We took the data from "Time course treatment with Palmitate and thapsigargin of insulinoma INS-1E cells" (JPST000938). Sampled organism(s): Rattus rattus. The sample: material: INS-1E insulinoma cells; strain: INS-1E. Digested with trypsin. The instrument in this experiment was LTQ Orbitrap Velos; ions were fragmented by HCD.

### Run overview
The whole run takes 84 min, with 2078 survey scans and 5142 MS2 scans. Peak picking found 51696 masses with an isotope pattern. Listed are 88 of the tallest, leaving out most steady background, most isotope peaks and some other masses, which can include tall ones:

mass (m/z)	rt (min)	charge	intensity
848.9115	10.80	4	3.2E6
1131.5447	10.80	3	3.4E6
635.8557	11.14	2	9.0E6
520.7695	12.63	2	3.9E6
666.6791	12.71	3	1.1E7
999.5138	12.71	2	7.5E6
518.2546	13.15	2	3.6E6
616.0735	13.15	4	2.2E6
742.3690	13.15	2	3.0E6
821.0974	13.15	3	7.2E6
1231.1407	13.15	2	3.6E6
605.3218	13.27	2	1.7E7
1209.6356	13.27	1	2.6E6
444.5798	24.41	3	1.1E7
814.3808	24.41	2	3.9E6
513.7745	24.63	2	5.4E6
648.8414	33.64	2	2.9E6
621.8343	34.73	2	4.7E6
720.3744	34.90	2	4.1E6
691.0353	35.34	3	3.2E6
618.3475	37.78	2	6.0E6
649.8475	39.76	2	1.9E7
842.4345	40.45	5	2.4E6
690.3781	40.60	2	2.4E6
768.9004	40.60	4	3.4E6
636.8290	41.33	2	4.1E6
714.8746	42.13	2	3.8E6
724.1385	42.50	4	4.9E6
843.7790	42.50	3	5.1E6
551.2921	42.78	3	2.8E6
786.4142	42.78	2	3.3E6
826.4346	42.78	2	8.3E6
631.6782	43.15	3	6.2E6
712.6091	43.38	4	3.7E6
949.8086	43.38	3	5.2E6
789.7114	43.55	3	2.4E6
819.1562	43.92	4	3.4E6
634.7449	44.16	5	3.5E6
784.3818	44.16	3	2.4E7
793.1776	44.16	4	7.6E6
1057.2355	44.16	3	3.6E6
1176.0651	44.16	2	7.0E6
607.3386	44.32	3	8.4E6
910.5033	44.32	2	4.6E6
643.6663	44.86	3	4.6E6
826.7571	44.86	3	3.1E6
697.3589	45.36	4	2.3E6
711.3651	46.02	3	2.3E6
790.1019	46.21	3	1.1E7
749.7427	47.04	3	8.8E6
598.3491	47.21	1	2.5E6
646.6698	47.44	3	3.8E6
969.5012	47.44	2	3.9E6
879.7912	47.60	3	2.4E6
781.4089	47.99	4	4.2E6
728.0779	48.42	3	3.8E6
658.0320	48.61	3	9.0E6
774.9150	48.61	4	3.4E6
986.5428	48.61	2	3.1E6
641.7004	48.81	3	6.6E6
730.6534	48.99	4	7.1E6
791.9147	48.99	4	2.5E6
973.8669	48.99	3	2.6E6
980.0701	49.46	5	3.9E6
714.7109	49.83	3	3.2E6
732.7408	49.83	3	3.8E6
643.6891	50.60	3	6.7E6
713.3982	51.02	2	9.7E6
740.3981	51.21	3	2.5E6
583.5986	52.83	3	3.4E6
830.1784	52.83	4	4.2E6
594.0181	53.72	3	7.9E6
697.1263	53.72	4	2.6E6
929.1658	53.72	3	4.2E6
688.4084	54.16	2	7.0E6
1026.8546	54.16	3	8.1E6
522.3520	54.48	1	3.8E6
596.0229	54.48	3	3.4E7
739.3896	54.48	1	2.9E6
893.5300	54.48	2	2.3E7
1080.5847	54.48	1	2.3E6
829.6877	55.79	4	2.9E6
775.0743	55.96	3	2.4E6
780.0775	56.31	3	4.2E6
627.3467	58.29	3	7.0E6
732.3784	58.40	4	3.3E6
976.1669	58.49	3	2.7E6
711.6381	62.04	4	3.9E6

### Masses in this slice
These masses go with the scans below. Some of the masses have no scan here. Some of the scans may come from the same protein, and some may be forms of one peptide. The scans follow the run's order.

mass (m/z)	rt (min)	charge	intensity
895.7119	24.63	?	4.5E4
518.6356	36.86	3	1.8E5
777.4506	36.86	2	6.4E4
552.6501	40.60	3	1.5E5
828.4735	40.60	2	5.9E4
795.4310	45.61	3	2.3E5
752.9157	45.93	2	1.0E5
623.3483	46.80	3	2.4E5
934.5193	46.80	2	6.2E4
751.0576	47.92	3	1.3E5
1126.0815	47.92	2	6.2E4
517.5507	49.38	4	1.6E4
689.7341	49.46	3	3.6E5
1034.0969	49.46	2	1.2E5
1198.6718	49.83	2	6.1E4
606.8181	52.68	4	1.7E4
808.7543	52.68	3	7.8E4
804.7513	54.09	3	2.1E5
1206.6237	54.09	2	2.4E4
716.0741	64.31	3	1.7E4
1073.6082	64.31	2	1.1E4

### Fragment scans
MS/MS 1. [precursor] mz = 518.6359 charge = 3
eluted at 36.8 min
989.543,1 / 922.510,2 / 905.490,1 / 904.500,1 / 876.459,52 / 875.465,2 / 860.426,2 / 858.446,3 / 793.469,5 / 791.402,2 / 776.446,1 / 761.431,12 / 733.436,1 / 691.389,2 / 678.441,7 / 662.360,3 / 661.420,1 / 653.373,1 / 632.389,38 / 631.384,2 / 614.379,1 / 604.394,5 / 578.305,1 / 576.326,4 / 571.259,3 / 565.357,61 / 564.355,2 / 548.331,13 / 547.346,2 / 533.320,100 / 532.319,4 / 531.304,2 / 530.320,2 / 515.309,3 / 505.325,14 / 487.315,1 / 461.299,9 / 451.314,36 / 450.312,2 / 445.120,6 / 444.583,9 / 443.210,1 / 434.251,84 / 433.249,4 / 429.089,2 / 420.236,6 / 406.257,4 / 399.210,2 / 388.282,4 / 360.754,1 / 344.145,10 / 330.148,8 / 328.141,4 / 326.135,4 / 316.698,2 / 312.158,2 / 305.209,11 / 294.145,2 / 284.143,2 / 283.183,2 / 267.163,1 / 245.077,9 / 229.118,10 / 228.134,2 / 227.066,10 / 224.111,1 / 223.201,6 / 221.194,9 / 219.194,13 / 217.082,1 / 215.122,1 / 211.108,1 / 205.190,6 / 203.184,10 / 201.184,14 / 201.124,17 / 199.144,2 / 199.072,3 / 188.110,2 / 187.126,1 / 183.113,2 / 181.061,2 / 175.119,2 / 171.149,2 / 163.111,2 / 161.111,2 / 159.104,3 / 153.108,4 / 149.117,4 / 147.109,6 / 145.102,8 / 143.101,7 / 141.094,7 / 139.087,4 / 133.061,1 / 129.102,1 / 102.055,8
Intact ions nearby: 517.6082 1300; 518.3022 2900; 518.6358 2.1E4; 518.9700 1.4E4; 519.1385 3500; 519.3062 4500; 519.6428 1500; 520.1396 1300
Leading candidate: [iTRAQ8plex]-EVVEDINK[iTRAQ8plex] - 99%
Source protein: BAG family molecular chaperone regulator 5 (Bag5, Q5QJC9, Rattus norvegicus)
Identified fragments: 102.055 imm E | 171.149 VV-CO internal | 199.144 VV internal | 201.124 VE-CO internal | 211.108 VE-H2O internal | 217.082 ED-CO internal | 227.066 ED-H2O internal | 228.134 IN internal | 229.118 VE internal | 245.077 ED internal | 283.183 y2++ | 305.209 cleaved tag | 326.135 VED-H2O internal | 344.145 VED internal | 406.257 a1 | 434.251 b1 | 443.210 VVED internal | 451.314 y1 | 505.325 a2 | 515.309 b2-H2O | 533.320 b2 | 547.346 y2-H2O | 548.331 y2-NH3 | 565.357 y2 | 604.394 a3 | 614.379 b3-H2O | 632.389 b3 | 661.420 y3-NH3 | 678.441 y3 | 733.436 a4 | 761.431 b4 | 776.446 y4-NH3 | 793.469 y4 | 858.446 b5-H2O | 876.459 b5 | 904.500 y5-H2O | 905.490 y5-NH3 | 922.510 y5 | 989.543 b6

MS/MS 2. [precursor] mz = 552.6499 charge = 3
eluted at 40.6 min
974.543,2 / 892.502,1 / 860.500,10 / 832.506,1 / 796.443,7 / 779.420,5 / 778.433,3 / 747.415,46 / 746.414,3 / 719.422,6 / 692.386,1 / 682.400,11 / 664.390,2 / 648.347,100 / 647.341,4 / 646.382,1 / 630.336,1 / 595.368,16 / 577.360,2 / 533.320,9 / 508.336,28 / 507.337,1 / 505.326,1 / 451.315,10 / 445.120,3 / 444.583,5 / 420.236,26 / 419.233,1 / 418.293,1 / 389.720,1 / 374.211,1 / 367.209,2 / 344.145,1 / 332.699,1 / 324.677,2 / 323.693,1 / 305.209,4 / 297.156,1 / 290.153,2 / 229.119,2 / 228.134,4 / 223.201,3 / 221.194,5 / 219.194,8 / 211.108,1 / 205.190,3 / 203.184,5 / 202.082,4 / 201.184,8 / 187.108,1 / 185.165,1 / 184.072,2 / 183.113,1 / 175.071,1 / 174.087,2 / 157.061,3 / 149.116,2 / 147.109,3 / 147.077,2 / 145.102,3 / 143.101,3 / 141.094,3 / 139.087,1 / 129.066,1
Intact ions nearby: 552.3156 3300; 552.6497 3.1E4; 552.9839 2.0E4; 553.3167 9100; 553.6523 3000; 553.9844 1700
Leading candidate: [iTRAQ8plex]-DIDVLNSSGK[iTRAQ8plex] - 99%
Source protein: SWI/SNF related, matrix associated, actin dependent regulator of chromatin, subfamily a, member 1 (Smarca1, A0A8I5YCJ3, Rattus norvegicus)
Identified fragments: 147.077 SS-CO internal | 157.061 SS-H2O internal | 174.087 NS-CO internal | 175.071 SS internal | 184.072 NS-H2O internal | 202.082 NS internal | 228.134 LN internal | 229.119 ID internal | 305.209 cleaved tag | 332.699 y4-H2O++ | 389.720 y5-H2O++ | 420.236 b1 | 451.315 y1 | 505.326 a2 | 508.336 y2 | 533.320 b2 | 577.360 y3-H2O | 595.368 y3 | 630.336 b3-H2O | 648.347 b3 | 664.390 y4-H2O | 682.400 y4 | 719.422 a4 | 747.415 b4 | 778.433 y5-H2O | 779.420 y5-NH3 | 796.443 y5 | 832.506 a5 | 860.500 b5 | 892.502 y6-NH3 | 974.543 b6

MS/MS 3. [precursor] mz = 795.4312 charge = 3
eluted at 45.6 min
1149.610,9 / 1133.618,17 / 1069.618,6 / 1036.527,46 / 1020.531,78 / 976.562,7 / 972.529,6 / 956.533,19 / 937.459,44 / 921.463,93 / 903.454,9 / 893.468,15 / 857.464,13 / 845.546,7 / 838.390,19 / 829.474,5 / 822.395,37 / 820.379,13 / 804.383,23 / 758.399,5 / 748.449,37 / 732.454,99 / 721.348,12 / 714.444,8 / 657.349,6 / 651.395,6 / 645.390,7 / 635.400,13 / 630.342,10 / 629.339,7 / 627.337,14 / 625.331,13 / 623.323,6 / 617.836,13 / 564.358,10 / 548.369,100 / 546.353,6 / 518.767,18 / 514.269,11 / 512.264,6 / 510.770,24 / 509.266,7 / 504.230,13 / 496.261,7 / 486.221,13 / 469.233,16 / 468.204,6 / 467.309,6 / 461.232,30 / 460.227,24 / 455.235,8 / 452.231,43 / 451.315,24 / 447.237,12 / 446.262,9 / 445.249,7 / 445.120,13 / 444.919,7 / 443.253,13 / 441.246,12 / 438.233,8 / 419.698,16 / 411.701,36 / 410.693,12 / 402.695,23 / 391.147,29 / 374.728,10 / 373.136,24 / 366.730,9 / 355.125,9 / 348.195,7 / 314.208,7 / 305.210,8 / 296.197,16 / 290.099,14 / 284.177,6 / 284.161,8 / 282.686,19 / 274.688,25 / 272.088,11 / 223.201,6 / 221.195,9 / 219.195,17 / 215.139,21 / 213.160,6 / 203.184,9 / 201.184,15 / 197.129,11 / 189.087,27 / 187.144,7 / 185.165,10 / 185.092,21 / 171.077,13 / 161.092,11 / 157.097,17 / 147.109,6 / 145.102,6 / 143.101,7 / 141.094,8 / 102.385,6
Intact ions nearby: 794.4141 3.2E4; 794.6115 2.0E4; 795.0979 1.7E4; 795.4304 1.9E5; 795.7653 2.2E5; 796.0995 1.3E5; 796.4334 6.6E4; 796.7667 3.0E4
Leading candidate: [iTRAQ8plex]-M[Oxidation]GPDTVVITSSDLP[Oxidation]SPK[iTRAQ8plex] - 25%
Source protein: Pyridoxal kinase (Pdxk, O35331, Rattus norvegicus), if the peptide is right
Identified fragments: 272.088 SSD-H2O internal | 274.688 y2++ | 290.099 SSD internal | 296.197 VIT-H2O internal | 305.210 cleaved tag | 314.208 VIT internal | 374.728 y4++ | 391.147 TSSD internal | 451.315 y1 | 509.266 b2 | 512.264 PDTVV internal | 548.369 y2 | 635.400 y3 | 657.349 b4-CH4SO | 721.348 b4 | 748.449 y4 | 758.399 b5-CH4SO | 804.383 b5-H2O | 822.395 b5 | 857.464 b6-CH4SO | 893.468 a6 | 903.454 b6-H2O | 921.463 b6 | 956.533 b7-CH4SO | 976.562 y6 | 1020.531 b7 | 1069.618 b8-CH4SO | 1133.618 b8

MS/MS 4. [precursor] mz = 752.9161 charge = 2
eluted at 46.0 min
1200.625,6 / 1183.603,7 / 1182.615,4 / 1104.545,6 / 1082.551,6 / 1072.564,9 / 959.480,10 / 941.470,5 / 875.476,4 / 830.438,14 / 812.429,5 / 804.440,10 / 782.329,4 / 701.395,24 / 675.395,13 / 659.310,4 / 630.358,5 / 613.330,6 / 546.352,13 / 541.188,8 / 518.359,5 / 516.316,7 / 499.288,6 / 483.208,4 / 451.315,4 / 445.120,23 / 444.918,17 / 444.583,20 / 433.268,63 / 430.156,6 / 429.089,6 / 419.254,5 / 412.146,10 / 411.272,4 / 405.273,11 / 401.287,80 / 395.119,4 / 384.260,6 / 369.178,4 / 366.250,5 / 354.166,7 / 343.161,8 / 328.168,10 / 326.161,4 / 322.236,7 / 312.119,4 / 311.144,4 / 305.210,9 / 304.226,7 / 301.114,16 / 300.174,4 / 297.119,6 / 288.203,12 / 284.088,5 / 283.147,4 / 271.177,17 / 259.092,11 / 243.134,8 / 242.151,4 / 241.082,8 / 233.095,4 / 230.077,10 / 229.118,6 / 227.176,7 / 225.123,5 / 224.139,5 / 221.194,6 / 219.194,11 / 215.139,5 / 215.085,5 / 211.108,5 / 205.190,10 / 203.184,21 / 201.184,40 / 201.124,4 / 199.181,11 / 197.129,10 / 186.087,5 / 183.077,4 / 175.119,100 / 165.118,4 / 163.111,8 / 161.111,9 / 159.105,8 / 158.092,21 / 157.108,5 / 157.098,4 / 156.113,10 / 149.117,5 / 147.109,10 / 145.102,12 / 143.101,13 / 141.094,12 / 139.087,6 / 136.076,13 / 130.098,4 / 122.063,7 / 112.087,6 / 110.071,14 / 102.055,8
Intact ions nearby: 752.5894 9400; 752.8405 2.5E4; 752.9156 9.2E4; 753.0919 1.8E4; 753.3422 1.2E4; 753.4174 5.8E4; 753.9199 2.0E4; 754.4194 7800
Leading candidate: [iTRAQ8plex]-QLEEANDLLR - 99%
Source protein: Rho-associated protein kinase 1 (Rock1, Q63644, Rattus norvegicus)
Identified fragments: 102.055 imm E | 112.087 imm R-NH3 | 157.108 y1-H2O | 158.092 y1-NH3 | 175.119 y1 | 186.087 AN internal | 199.181 LL-CO internal | 201.124 DL-CO internal | 215.139 LE-CO internal | 225.123 LE-H2O internal | 227.176 LL internal | 229.118 DL internal | 230.077 ND internal | 241.082 EE-H2O internal | 243.134 LE internal | 259.092 EE internal | 271.177 y2-NH3 | 288.203 y2 | 301.114 AND internal | 305.210 cleaved tag | 343.161 NDL internal | 384.260 y3-NH3 | 401.287 y3 | 405.273 a1 | 430.156 EAND internal | 433.268 b1 | 499.288 y4-NH3 | 516.316 y4 | 518.359 a2 | 546.352 b2 | 613.330 y5-NH3 | 630.358 y5 | 675.395 b3 | 701.395 y6 | 804.440 b4 | 812.429 y7-H2O | 830.438 y7 | 875.476 b5 | 941.470 y8-H2O | 959.480 y8 | 1072.564 y9 | 1104.545 b7

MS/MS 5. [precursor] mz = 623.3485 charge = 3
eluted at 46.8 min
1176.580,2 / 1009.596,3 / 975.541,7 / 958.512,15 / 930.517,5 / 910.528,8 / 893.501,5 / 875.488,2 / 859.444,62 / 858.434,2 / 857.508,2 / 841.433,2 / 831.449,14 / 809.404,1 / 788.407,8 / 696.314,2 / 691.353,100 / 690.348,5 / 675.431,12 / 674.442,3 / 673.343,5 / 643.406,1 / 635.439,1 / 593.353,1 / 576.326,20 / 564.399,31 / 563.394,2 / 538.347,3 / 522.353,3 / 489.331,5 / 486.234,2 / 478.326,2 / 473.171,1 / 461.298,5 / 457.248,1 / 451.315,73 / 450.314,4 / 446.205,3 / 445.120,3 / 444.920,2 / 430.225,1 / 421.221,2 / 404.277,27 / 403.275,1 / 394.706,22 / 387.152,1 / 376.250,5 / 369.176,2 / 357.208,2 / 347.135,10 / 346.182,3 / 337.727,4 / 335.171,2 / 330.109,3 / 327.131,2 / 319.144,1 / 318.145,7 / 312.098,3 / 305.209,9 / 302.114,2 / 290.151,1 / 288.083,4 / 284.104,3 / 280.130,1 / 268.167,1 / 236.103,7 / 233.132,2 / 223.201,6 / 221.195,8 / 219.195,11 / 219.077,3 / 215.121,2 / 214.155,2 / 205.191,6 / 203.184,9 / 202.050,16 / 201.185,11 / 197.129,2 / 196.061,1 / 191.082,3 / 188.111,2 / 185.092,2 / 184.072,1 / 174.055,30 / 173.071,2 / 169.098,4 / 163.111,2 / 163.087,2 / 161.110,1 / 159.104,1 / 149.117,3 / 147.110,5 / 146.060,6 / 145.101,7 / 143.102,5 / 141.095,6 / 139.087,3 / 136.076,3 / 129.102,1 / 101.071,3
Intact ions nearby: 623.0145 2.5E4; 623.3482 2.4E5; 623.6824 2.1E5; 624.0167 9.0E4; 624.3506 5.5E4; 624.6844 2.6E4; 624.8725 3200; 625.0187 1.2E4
Leading candidate: [iTRAQ8plex]-VGDDPAVW[Dioxidation]QLK[iTRAQ8plex] - 90%
Source protein: Talin 1 (Tln1, G3V852, Rattus norvegicus)
Identified fragments: 101.071 imm Q | 169.098 PA internal | 268.167 PAV internal | 288.083 GDD internal | 290.151 VW[Dioxidation]-CO internal | 305.209 cleaved tag | 318.145 VW[Dioxidation] internal | 319.144 W[Dioxidation]Q-CO internal | 347.135 W[Dioxidation]Q internal | 404.277 b1 | 446.205 VW[Dioxidation]Q internal | 451.315 y1 | 461.298 b2 | 486.234 PAVW[Dioxidation] internal | 564.399 y2 | 576.326 b3 | 673.343 b4-H2O | 674.442 y3-H2O | 675.431 y3-NH3 | 691.353 b4 | 788.407 b5 | 831.449 a6 | 841.433 b6-H2O | 859.444 b6 | 893.501 y4-NH3 | 910.528 y4 | 930.517 a7 | 958.512 b7 | 1009.596 y5 | 1176.580 b8

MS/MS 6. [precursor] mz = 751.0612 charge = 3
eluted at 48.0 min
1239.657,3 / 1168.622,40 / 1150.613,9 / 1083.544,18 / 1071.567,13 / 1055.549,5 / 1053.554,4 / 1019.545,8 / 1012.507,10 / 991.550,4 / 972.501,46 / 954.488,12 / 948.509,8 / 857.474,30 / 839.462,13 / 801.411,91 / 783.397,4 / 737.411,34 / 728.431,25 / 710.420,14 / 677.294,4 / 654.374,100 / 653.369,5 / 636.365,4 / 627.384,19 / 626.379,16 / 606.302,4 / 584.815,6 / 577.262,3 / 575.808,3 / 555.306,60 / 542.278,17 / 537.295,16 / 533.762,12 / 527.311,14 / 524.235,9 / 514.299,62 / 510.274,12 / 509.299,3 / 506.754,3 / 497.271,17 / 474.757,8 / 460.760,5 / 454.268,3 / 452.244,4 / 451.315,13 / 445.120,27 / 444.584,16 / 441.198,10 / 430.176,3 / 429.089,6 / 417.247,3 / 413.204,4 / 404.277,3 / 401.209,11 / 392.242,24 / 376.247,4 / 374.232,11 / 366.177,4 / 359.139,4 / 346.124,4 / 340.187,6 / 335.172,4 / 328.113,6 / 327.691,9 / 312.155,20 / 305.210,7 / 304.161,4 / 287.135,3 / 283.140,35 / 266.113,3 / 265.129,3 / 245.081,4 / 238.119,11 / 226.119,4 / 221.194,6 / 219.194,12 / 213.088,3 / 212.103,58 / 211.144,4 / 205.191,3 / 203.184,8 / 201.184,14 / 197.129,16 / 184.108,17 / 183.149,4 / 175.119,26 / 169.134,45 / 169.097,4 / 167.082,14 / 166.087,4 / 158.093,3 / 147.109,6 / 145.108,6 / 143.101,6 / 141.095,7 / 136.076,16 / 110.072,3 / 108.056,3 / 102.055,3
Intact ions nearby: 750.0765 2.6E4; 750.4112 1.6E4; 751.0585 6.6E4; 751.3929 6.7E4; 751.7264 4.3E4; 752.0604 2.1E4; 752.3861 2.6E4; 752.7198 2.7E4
Leading candidate: [iTRAQ8plex]-SYVM[Oxidation]PNAPVDETLPLER - 90%
Source protein: Endonuclease (Endog, A6JTV7, Rattus norvegicus)
Identified fragments: 102.055 imm E | 136.076 imm Y | 158.093 y1-NH3 | 169.097 AP internal | 169.134 PV-CO internal | 175.119 y1 | 183.149 LP-CO internal | 184.108 PN-CO internal | 197.129 PV internal | 211.144 LP internal | 212.103 PN internal | 245.081 DE internal | 283.140 PNA internal | 287.135 y2-NH3 | 304.161 y2 | 305.210 cleaved tag | 312.155 PVD internal | 328.113 DET-H2O internal | 340.187 PLE internal | 346.124 DET internal | 359.139 M[Oxidation]PN internal | 392.242 b1 | 417.247 y3 | 430.176 M[Oxidation]PNA internal | 441.198 PVDE internal | 497.271 y4-NH3 | 514.299 y4 | 527.311 a2 | 537.295 b2-H2O | 555.306 b2 | 575.808 y10-H2O++ | 584.815 y10++ | 626.379 a3 | 627.384 y5 | 636.365 b3-H2O | 654.374 b3 | 710.420 y6-H2O | 728.431 y6 | 737.411 b4-CH4SO | 783.397 b4-H2O | 801.411 b4 | 839.462 y7-H2O | 857.474 y7 | 948.509 b6-CH4SO | 954.488 y8-H2O | 972.501 y8 | 1012.507 b6 | 1019.545 b7-CH4SO | 1053.554 y9-H2O | 1055.549 a7 | 1071.567 y9 | 1083.544 b7 | 1150.613 y10-H2O | 1168.622 y10 | 1239.657 y11

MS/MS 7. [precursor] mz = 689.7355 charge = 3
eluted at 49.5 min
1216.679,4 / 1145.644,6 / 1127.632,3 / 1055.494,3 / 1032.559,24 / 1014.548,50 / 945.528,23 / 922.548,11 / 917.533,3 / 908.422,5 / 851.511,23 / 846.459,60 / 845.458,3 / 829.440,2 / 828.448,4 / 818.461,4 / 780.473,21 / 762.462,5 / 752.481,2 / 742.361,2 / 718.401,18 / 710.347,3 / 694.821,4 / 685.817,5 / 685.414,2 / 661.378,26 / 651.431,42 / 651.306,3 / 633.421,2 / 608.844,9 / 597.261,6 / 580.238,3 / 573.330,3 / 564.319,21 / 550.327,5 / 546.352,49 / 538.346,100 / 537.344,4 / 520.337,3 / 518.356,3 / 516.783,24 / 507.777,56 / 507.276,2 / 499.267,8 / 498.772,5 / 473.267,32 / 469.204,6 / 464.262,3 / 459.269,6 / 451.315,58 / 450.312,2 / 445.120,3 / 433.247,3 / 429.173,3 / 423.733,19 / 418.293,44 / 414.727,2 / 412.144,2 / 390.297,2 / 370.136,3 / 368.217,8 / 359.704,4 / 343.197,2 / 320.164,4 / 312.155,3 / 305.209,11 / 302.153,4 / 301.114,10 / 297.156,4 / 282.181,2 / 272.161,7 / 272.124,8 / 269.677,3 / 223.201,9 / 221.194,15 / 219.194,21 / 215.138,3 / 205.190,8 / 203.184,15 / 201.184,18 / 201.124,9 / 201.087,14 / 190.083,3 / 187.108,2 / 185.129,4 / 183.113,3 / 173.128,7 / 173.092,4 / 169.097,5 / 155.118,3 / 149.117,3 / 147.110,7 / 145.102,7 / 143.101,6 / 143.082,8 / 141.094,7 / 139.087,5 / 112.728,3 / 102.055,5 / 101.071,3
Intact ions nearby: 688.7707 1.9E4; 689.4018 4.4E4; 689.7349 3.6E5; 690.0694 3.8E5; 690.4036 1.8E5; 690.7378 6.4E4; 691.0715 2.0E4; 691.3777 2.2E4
Leading candidate: [iTRAQ8plex]-LQN[Deamidated]GQVSLAAELSK[iTRAQ8plex] - 99%
Source protein: E3 SUMO-protein ligase RanBP2 (Ranbp2, A0A8I5YC36, Rattus norvegicus)
Identified fragments: 101.071 imm Q | 102.055 imm E | 143.082 AA internal | 169.097 VS-H2O internal | 173.092 AE-CO internal | 173.128 SL-CO internal | 183.113 SL-H2O internal | 185.129 LA internal | 187.108 VS internal | 201.087 AE internal | 201.124 SL internal | 269.677 y2++ | 272.124 AAE internal | 272.161 SLA internal | 301.114 QN[Deamidated]G internal | 305.209 cleaved tag | 343.197 SLAA internal | 390.297 a1 | 418.293 b1 | 429.173 QN[Deamidated]GQ internal | 451.315 y1 | 518.356 a2 | 520.337 y2-H2O | 538.346 y2 | 546.352 b2 | 633.421 y3-H2O | 651.431 y3 | 661.378 b3 | 718.401 b4 | 762.462 y4-H2O | 780.473 y4 | 818.461 a5 | 828.448 b5-H2O | 829.440 b5-NH3 | 846.459 b5 | 851.511 y5 | 917.533 a6 | 922.548 y6 | 945.528 b6 | 1014.548 b7-H2O | 1032.559 b7 | 1127.632 b8-H2O | 1145.644 b8 | 1216.679 b9

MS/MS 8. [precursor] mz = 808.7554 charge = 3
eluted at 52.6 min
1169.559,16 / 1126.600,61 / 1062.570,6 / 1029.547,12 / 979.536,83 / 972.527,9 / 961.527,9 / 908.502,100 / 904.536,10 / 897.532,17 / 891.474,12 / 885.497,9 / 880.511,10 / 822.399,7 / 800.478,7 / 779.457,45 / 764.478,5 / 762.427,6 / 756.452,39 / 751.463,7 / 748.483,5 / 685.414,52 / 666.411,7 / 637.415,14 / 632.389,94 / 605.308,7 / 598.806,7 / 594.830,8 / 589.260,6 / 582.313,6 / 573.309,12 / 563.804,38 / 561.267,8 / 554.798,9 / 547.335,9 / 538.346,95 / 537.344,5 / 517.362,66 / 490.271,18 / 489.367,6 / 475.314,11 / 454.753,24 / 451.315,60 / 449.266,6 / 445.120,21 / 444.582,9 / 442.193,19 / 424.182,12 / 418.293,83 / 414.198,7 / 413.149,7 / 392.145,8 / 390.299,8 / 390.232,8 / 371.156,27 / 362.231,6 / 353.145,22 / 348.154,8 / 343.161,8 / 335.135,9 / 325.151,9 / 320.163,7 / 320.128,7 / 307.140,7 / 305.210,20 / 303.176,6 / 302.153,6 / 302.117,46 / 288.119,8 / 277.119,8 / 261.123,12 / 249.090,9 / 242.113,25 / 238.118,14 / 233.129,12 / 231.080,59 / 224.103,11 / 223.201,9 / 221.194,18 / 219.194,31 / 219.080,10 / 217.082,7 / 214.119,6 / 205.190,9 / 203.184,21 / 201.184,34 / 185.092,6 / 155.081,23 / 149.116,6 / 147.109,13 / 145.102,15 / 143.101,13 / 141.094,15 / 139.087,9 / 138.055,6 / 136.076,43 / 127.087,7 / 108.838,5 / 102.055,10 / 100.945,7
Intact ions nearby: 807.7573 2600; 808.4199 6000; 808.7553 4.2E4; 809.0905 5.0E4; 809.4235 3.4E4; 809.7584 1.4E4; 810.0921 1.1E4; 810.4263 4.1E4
Leading candidate: [iTRAQ8plex]-LVDFEAM[Oxidation]TAPGSEAFSK[iTRAQ8plex] - 99%
Source protein: Tetratricopeptide repeat domain 13 (Ttc13, A0A8I5YBY2, Rattus norvegicus)
Identified fragments: 102.055 imm E | 127.087 PG-CO internal | 155.081 PG internal | 217.082 SE internal | 219.080 AM[Oxidation] internal | 224.103 PGS-H2O internal | 231.080 M[Oxidation]T-H2O internal | 242.113 PGS internal | 249.090 M[Oxidation]T internal | 277.119 FE internal | 288.119 SEA internal | 302.117 AM[Oxidation]T-H2O internal | 305.210 cleaved tag | 320.128 AM[Oxidation]T internal | 348.154 FEA internal | 371.156 PGSE internal | 390.299 a1 | 392.145 DFE internal | 418.293 b1 | 442.193 PGSEA internal | 451.315 y1 | 489.367 a2 | 517.362 b2 | 538.346 y2 | 554.798 y8-H2O++ | 563.804 y8++ | 589.260 PGSEAF internal | 632.389 b3 | 685.414 y3 | 751.463 a4 | 756.452 y4 | 779.457 b4 | 880.511 a5 | 885.497 y5 | 908.502 b5 | 961.527 b6-H2O | 972.527 y6 | 979.536 b6 | 1029.547 y7 | 1062.570 b7-CH4SO

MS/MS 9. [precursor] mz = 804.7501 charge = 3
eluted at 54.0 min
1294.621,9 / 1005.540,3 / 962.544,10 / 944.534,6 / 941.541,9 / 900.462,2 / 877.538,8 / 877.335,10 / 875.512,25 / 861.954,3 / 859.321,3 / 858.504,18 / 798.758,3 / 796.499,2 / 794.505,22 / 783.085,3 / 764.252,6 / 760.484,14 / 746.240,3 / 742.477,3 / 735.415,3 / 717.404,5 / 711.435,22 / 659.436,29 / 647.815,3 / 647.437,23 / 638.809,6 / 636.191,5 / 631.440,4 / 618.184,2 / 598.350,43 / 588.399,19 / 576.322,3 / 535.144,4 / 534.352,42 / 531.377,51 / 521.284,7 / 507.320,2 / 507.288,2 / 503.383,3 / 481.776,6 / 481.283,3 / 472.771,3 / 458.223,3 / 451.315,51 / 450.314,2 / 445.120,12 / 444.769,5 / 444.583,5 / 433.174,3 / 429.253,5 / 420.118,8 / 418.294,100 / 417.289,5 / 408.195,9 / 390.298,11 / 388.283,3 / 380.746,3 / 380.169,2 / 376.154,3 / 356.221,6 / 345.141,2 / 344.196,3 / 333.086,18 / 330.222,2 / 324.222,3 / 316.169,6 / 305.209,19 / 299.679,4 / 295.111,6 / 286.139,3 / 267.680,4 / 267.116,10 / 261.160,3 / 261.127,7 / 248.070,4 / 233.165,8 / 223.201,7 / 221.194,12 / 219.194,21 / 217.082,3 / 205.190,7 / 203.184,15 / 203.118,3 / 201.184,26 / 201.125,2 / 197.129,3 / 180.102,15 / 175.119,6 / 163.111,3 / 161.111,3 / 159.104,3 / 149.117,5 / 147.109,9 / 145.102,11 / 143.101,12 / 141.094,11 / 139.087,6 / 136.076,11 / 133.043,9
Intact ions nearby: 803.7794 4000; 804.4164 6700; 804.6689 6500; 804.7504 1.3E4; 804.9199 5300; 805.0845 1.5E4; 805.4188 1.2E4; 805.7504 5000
Leading candidate: [iTRAQ8plex]-IIGATDSC[Carbamidomethyl]GDLM[Oxidation]FLM[Oxidation]K[iTRAQ8plex] - 99%
Source protein: Cbx5 protein (Cbx5, B2RYU7, Rattus norvegicus)
Identified fragments: 133.043 imm C(cam) | 217.082 TD internal | 233.165 FL-CO internal | 248.070 SC[Carbamidomethyl] internal | 261.127 LM[Oxidation] internal | 261.160 FL internal | 267.116 M[Oxidation]F-CO internal | 267.680 y2-CH4SO++ | 286.139 GDL internal | 295.111 M[Oxidation]F internal | 299.679 y2++ | 305.209 cleaved tag | 324.222 y3-CH4SO++ | 333.086 C[Carbamidomethyl]GD internal | 345.141 GATD internal | 356.221 y3++ | 376.154 DLM[Oxidation] internal | 390.298 a1 | 408.195 LM[Oxidation]F internal | 418.294 b1 | 420.118 DSC[Carbamidomethyl]G internal | 433.174 GDLM[Oxidation] internal | 451.315 y1 | 503.383 a2 | 521.284 LM[Oxidation]FL internal | 531.377 b2 | 534.352 y2-CH4SO | 588.399 b3 | 598.350 y2 | 631.440 a4 | 647.437 y3-CH4SO | 659.436 b4 | 711.435 y3 | 742.477 b5-H2O | 760.484 b5 | 794.505 y4-CH4SO | 858.504 y4 | 875.512 b6 | 941.541 y5-CH4SO | 944.534 b7-H2O | 962.544 b7 | 1005.540 y5 | 1294.621 b10

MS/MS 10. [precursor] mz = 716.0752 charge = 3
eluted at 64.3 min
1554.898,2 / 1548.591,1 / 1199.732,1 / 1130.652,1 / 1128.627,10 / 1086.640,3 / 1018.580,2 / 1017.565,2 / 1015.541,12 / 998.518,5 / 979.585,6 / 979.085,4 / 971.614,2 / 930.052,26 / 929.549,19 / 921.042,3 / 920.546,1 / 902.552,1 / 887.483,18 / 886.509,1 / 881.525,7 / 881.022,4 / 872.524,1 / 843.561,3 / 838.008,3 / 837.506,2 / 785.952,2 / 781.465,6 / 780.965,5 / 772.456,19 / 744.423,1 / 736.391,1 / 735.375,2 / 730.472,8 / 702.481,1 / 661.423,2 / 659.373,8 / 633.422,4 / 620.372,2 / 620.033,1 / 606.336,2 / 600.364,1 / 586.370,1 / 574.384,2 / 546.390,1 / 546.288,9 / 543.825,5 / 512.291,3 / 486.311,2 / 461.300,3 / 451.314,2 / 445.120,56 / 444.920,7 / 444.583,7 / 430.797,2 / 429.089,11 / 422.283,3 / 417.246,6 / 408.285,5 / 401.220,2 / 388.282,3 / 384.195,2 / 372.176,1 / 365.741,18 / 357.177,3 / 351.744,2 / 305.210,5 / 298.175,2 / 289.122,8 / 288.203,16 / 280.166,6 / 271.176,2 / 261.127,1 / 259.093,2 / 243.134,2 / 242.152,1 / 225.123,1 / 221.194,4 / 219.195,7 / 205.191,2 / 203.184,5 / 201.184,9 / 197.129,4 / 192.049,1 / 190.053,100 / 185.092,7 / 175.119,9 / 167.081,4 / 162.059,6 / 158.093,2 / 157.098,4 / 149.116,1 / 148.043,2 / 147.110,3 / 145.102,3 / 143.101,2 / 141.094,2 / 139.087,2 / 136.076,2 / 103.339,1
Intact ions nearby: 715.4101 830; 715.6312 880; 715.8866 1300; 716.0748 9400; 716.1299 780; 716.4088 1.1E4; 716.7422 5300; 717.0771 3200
Leading candidate: [Acetyl]-M[Oxidation]VPSLK[iTRAQ8plex]LQDLIEEIR - 99%
Source protein: AP-1 complex subunit gamma (Ap1g2, A6KGZ0, Rattus norvegicus)
Identified fragments: 157.098 PS-CO internal | 158.093 y1-NH3 | 162.059 a1 | 167.081 PS-H2O internal | 175.119 y1 | 185.092 PS internal | 190.053 b1 | 197.129 VP internal | 225.123 b2-CH4SO | 242.152 LQ internal | 243.134 IE internal | 259.093 EE internal | 261.127 a2 | 271.176 y2-NH3 | 280.166 PSL-H2O internal | 288.203 y2 | 289.122 b2 | 298.175 PSL internal | 305.210 cleaved tag | 357.177 LQD internal | 372.176 IEE internal | 417.246 y3 | 546.288 y4 | 546.390 LK[iTRAQ8plex] internal | 620.033 y13+++ | 620.372 y13+++ iso1 | 633.422 SLK[iTRAQ8plex] internal | 659.373 y5 | 730.472 PSLK[iTRAQ8plex] internal | 744.423 b10++ | 772.456 y6 | 780.965 y10++ | 781.465 y10++ iso1 | 837.506 y11++ | 838.008 y11++ iso1 | 843.561 PSLK[iTRAQ8plex]L internal | 881.022 y12++ | 881.525 y12++ iso1 | 887.483 y7 | 920.546 y13-H2O++ | 921.042 y13-NH3++ | 929.549 y13++ | 930.052 y13++ iso1 | 971.614 PSLK[iTRAQ8plex]LQ internal | 979.085 y14++ | 979.585 y14++ iso1 | 998.518 y8-NH3 | 1015.541 y8 | 1128.627 y9

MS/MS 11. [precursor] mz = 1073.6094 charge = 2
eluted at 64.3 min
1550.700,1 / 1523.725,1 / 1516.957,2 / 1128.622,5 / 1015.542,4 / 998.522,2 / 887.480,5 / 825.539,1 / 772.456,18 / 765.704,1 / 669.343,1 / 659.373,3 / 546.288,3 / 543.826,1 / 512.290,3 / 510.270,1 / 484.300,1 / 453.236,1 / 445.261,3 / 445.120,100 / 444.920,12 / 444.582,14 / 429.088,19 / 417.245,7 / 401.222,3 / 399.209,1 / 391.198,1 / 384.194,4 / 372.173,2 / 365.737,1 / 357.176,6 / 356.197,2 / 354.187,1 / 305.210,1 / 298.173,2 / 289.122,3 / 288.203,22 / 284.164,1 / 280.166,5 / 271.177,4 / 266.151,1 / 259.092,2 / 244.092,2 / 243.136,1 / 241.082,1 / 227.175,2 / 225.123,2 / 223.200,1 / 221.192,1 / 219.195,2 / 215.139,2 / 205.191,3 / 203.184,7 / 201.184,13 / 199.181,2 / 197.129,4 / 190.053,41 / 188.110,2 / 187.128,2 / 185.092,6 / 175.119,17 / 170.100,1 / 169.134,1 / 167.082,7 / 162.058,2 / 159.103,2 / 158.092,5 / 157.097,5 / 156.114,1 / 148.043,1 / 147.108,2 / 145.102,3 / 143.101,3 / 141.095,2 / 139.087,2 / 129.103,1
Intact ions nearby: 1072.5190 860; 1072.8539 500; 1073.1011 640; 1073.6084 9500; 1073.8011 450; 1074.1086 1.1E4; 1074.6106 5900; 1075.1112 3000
The same neutral mass as scan 10, at another charge and at about the same time. Recurring here: scan 10's y2, y3, y4, y5, y6, y7, y8 and y9.
Leading candidate: [Acetyl]-M[Oxidation]VPSLK[iTRAQ8plex]LQDLIEEIR - 99%
Source protein: AP-1 complex subunit gamma (Ap1g2, A6KGZ0, Rattus norvegicus)
Identified fragments: 158.092 y1-NH3 | 162.058 a1 | 175.119 y1 | 190.053 b1 | 225.123 b2-CH4SO | 266.151 VPS-H2O internal | 271.177 y2-NH3 | 280.166 PSL-H2O internal | 284.164 VPS internal | 288.203 y2 | 289.122 b2 | 298.173 PSL internal | 305.210 cleaved tag | 357.176 LQD internal | 372.173 IEE internal | 417.245 y3 | 546.288 y4 | 659.373 y5 | 772.456 y6 | 887.480 y7 | 998.522 y8-NH3 | 1015.542 y8 | 1128.622 y9

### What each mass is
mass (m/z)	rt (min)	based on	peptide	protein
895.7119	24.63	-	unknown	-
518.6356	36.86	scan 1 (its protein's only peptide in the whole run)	[iTRAQ8plex]-EVVEDINK[iTRAQ8plex]	Bag5 (rests on one peptide)
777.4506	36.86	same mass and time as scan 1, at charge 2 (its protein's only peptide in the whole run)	[iTRAQ8plex]-EVVEDINK[iTRAQ8plex]	Bag5 (rests on one peptide)
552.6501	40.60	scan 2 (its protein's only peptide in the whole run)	[iTRAQ8plex]-DIDVLNSSGK[iTRAQ8plex]	Smarca1 (rests on one peptide)
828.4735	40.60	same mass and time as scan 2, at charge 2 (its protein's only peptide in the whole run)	[iTRAQ8plex]-DIDVLNSSGK[iTRAQ8plex]	Smarca1 (rests on one peptide)
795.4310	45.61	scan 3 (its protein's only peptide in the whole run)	[iTRAQ8plex]-M[Oxidation]GPDTVVITSSDLP[Oxidation]SPK[iTRAQ8plex] (only a guess)	Pdxk, if the peptide is right (rests on one peptide)
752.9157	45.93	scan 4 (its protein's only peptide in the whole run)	[iTRAQ8plex]-QLEEANDLLR	Rock1 (rests on one peptide)
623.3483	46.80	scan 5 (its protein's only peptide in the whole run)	[iTRAQ8plex]-VGDDPAVW[Dioxidation]QLK[iTRAQ8plex]	Tln1 (rests on one peptide)
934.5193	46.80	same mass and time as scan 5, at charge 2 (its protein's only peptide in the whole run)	[iTRAQ8plex]-VGDDPAVW[Dioxidation]QLK[iTRAQ8plex]	Tln1 (rests on one peptide)
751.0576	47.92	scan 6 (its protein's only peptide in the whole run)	[iTRAQ8plex]-SYVM[Oxidation]PNAPVDETLPLER	Endog (rests on one peptide)
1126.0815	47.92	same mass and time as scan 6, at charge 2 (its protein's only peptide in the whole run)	[iTRAQ8plex]-SYVM[Oxidation]PNAPVDETLPLER	Endog (rests on one peptide)
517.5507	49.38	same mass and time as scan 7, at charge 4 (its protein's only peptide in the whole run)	[iTRAQ8plex]-LQN[Deamidated]GQVSLAAELSK[iTRAQ8plex]	Ranbp2 (rests on one peptide)
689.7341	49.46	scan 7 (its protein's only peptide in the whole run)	[iTRAQ8plex]-LQN[Deamidated]GQVSLAAELSK[iTRAQ8plex]	Ranbp2 (rests on one peptide)
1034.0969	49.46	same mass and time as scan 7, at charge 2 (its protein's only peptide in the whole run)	[iTRAQ8plex]-LQN[Deamidated]GQVSLAAELSK[iTRAQ8plex]	Ranbp2 (rests on one peptide)
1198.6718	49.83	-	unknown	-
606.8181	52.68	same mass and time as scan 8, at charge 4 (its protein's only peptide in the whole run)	[iTRAQ8plex]-LVDFEAM[Oxidation]TAPGSEAFSK[iTRAQ8plex]	Ttc13 (rests on one peptide)
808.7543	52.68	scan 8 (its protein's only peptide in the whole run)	[iTRAQ8plex]-LVDFEAM[Oxidation]TAPGSEAFSK[iTRAQ8plex]	Ttc13 (rests on one peptide)
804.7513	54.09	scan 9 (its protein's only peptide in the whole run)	[iTRAQ8plex]-IIGATDSC[Carbamidomethyl]GDLM[Oxidation]FLM[Oxidation]K[iTRAQ8plex]	Cbx5 (rests on one peptide)
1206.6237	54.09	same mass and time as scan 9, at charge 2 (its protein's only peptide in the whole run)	[iTRAQ8plex]-IIGATDSC[Carbamidomethyl]GDLM[Oxidation]FLM[Oxidation]K[iTRAQ8plex]	Cbx5 (rests on one peptide)
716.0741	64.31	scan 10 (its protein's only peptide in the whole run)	[Acetyl]-M[Oxidation]VPSLK[iTRAQ8plex]LQDLIEEIR	Ap1g2 (rests on one peptide)
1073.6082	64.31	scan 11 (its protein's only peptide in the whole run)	[Acetyl]-M[Oxidation]VPSLK[iTRAQ8plex]LQDLIEEIR	Ap1g2 (rests on one peptide)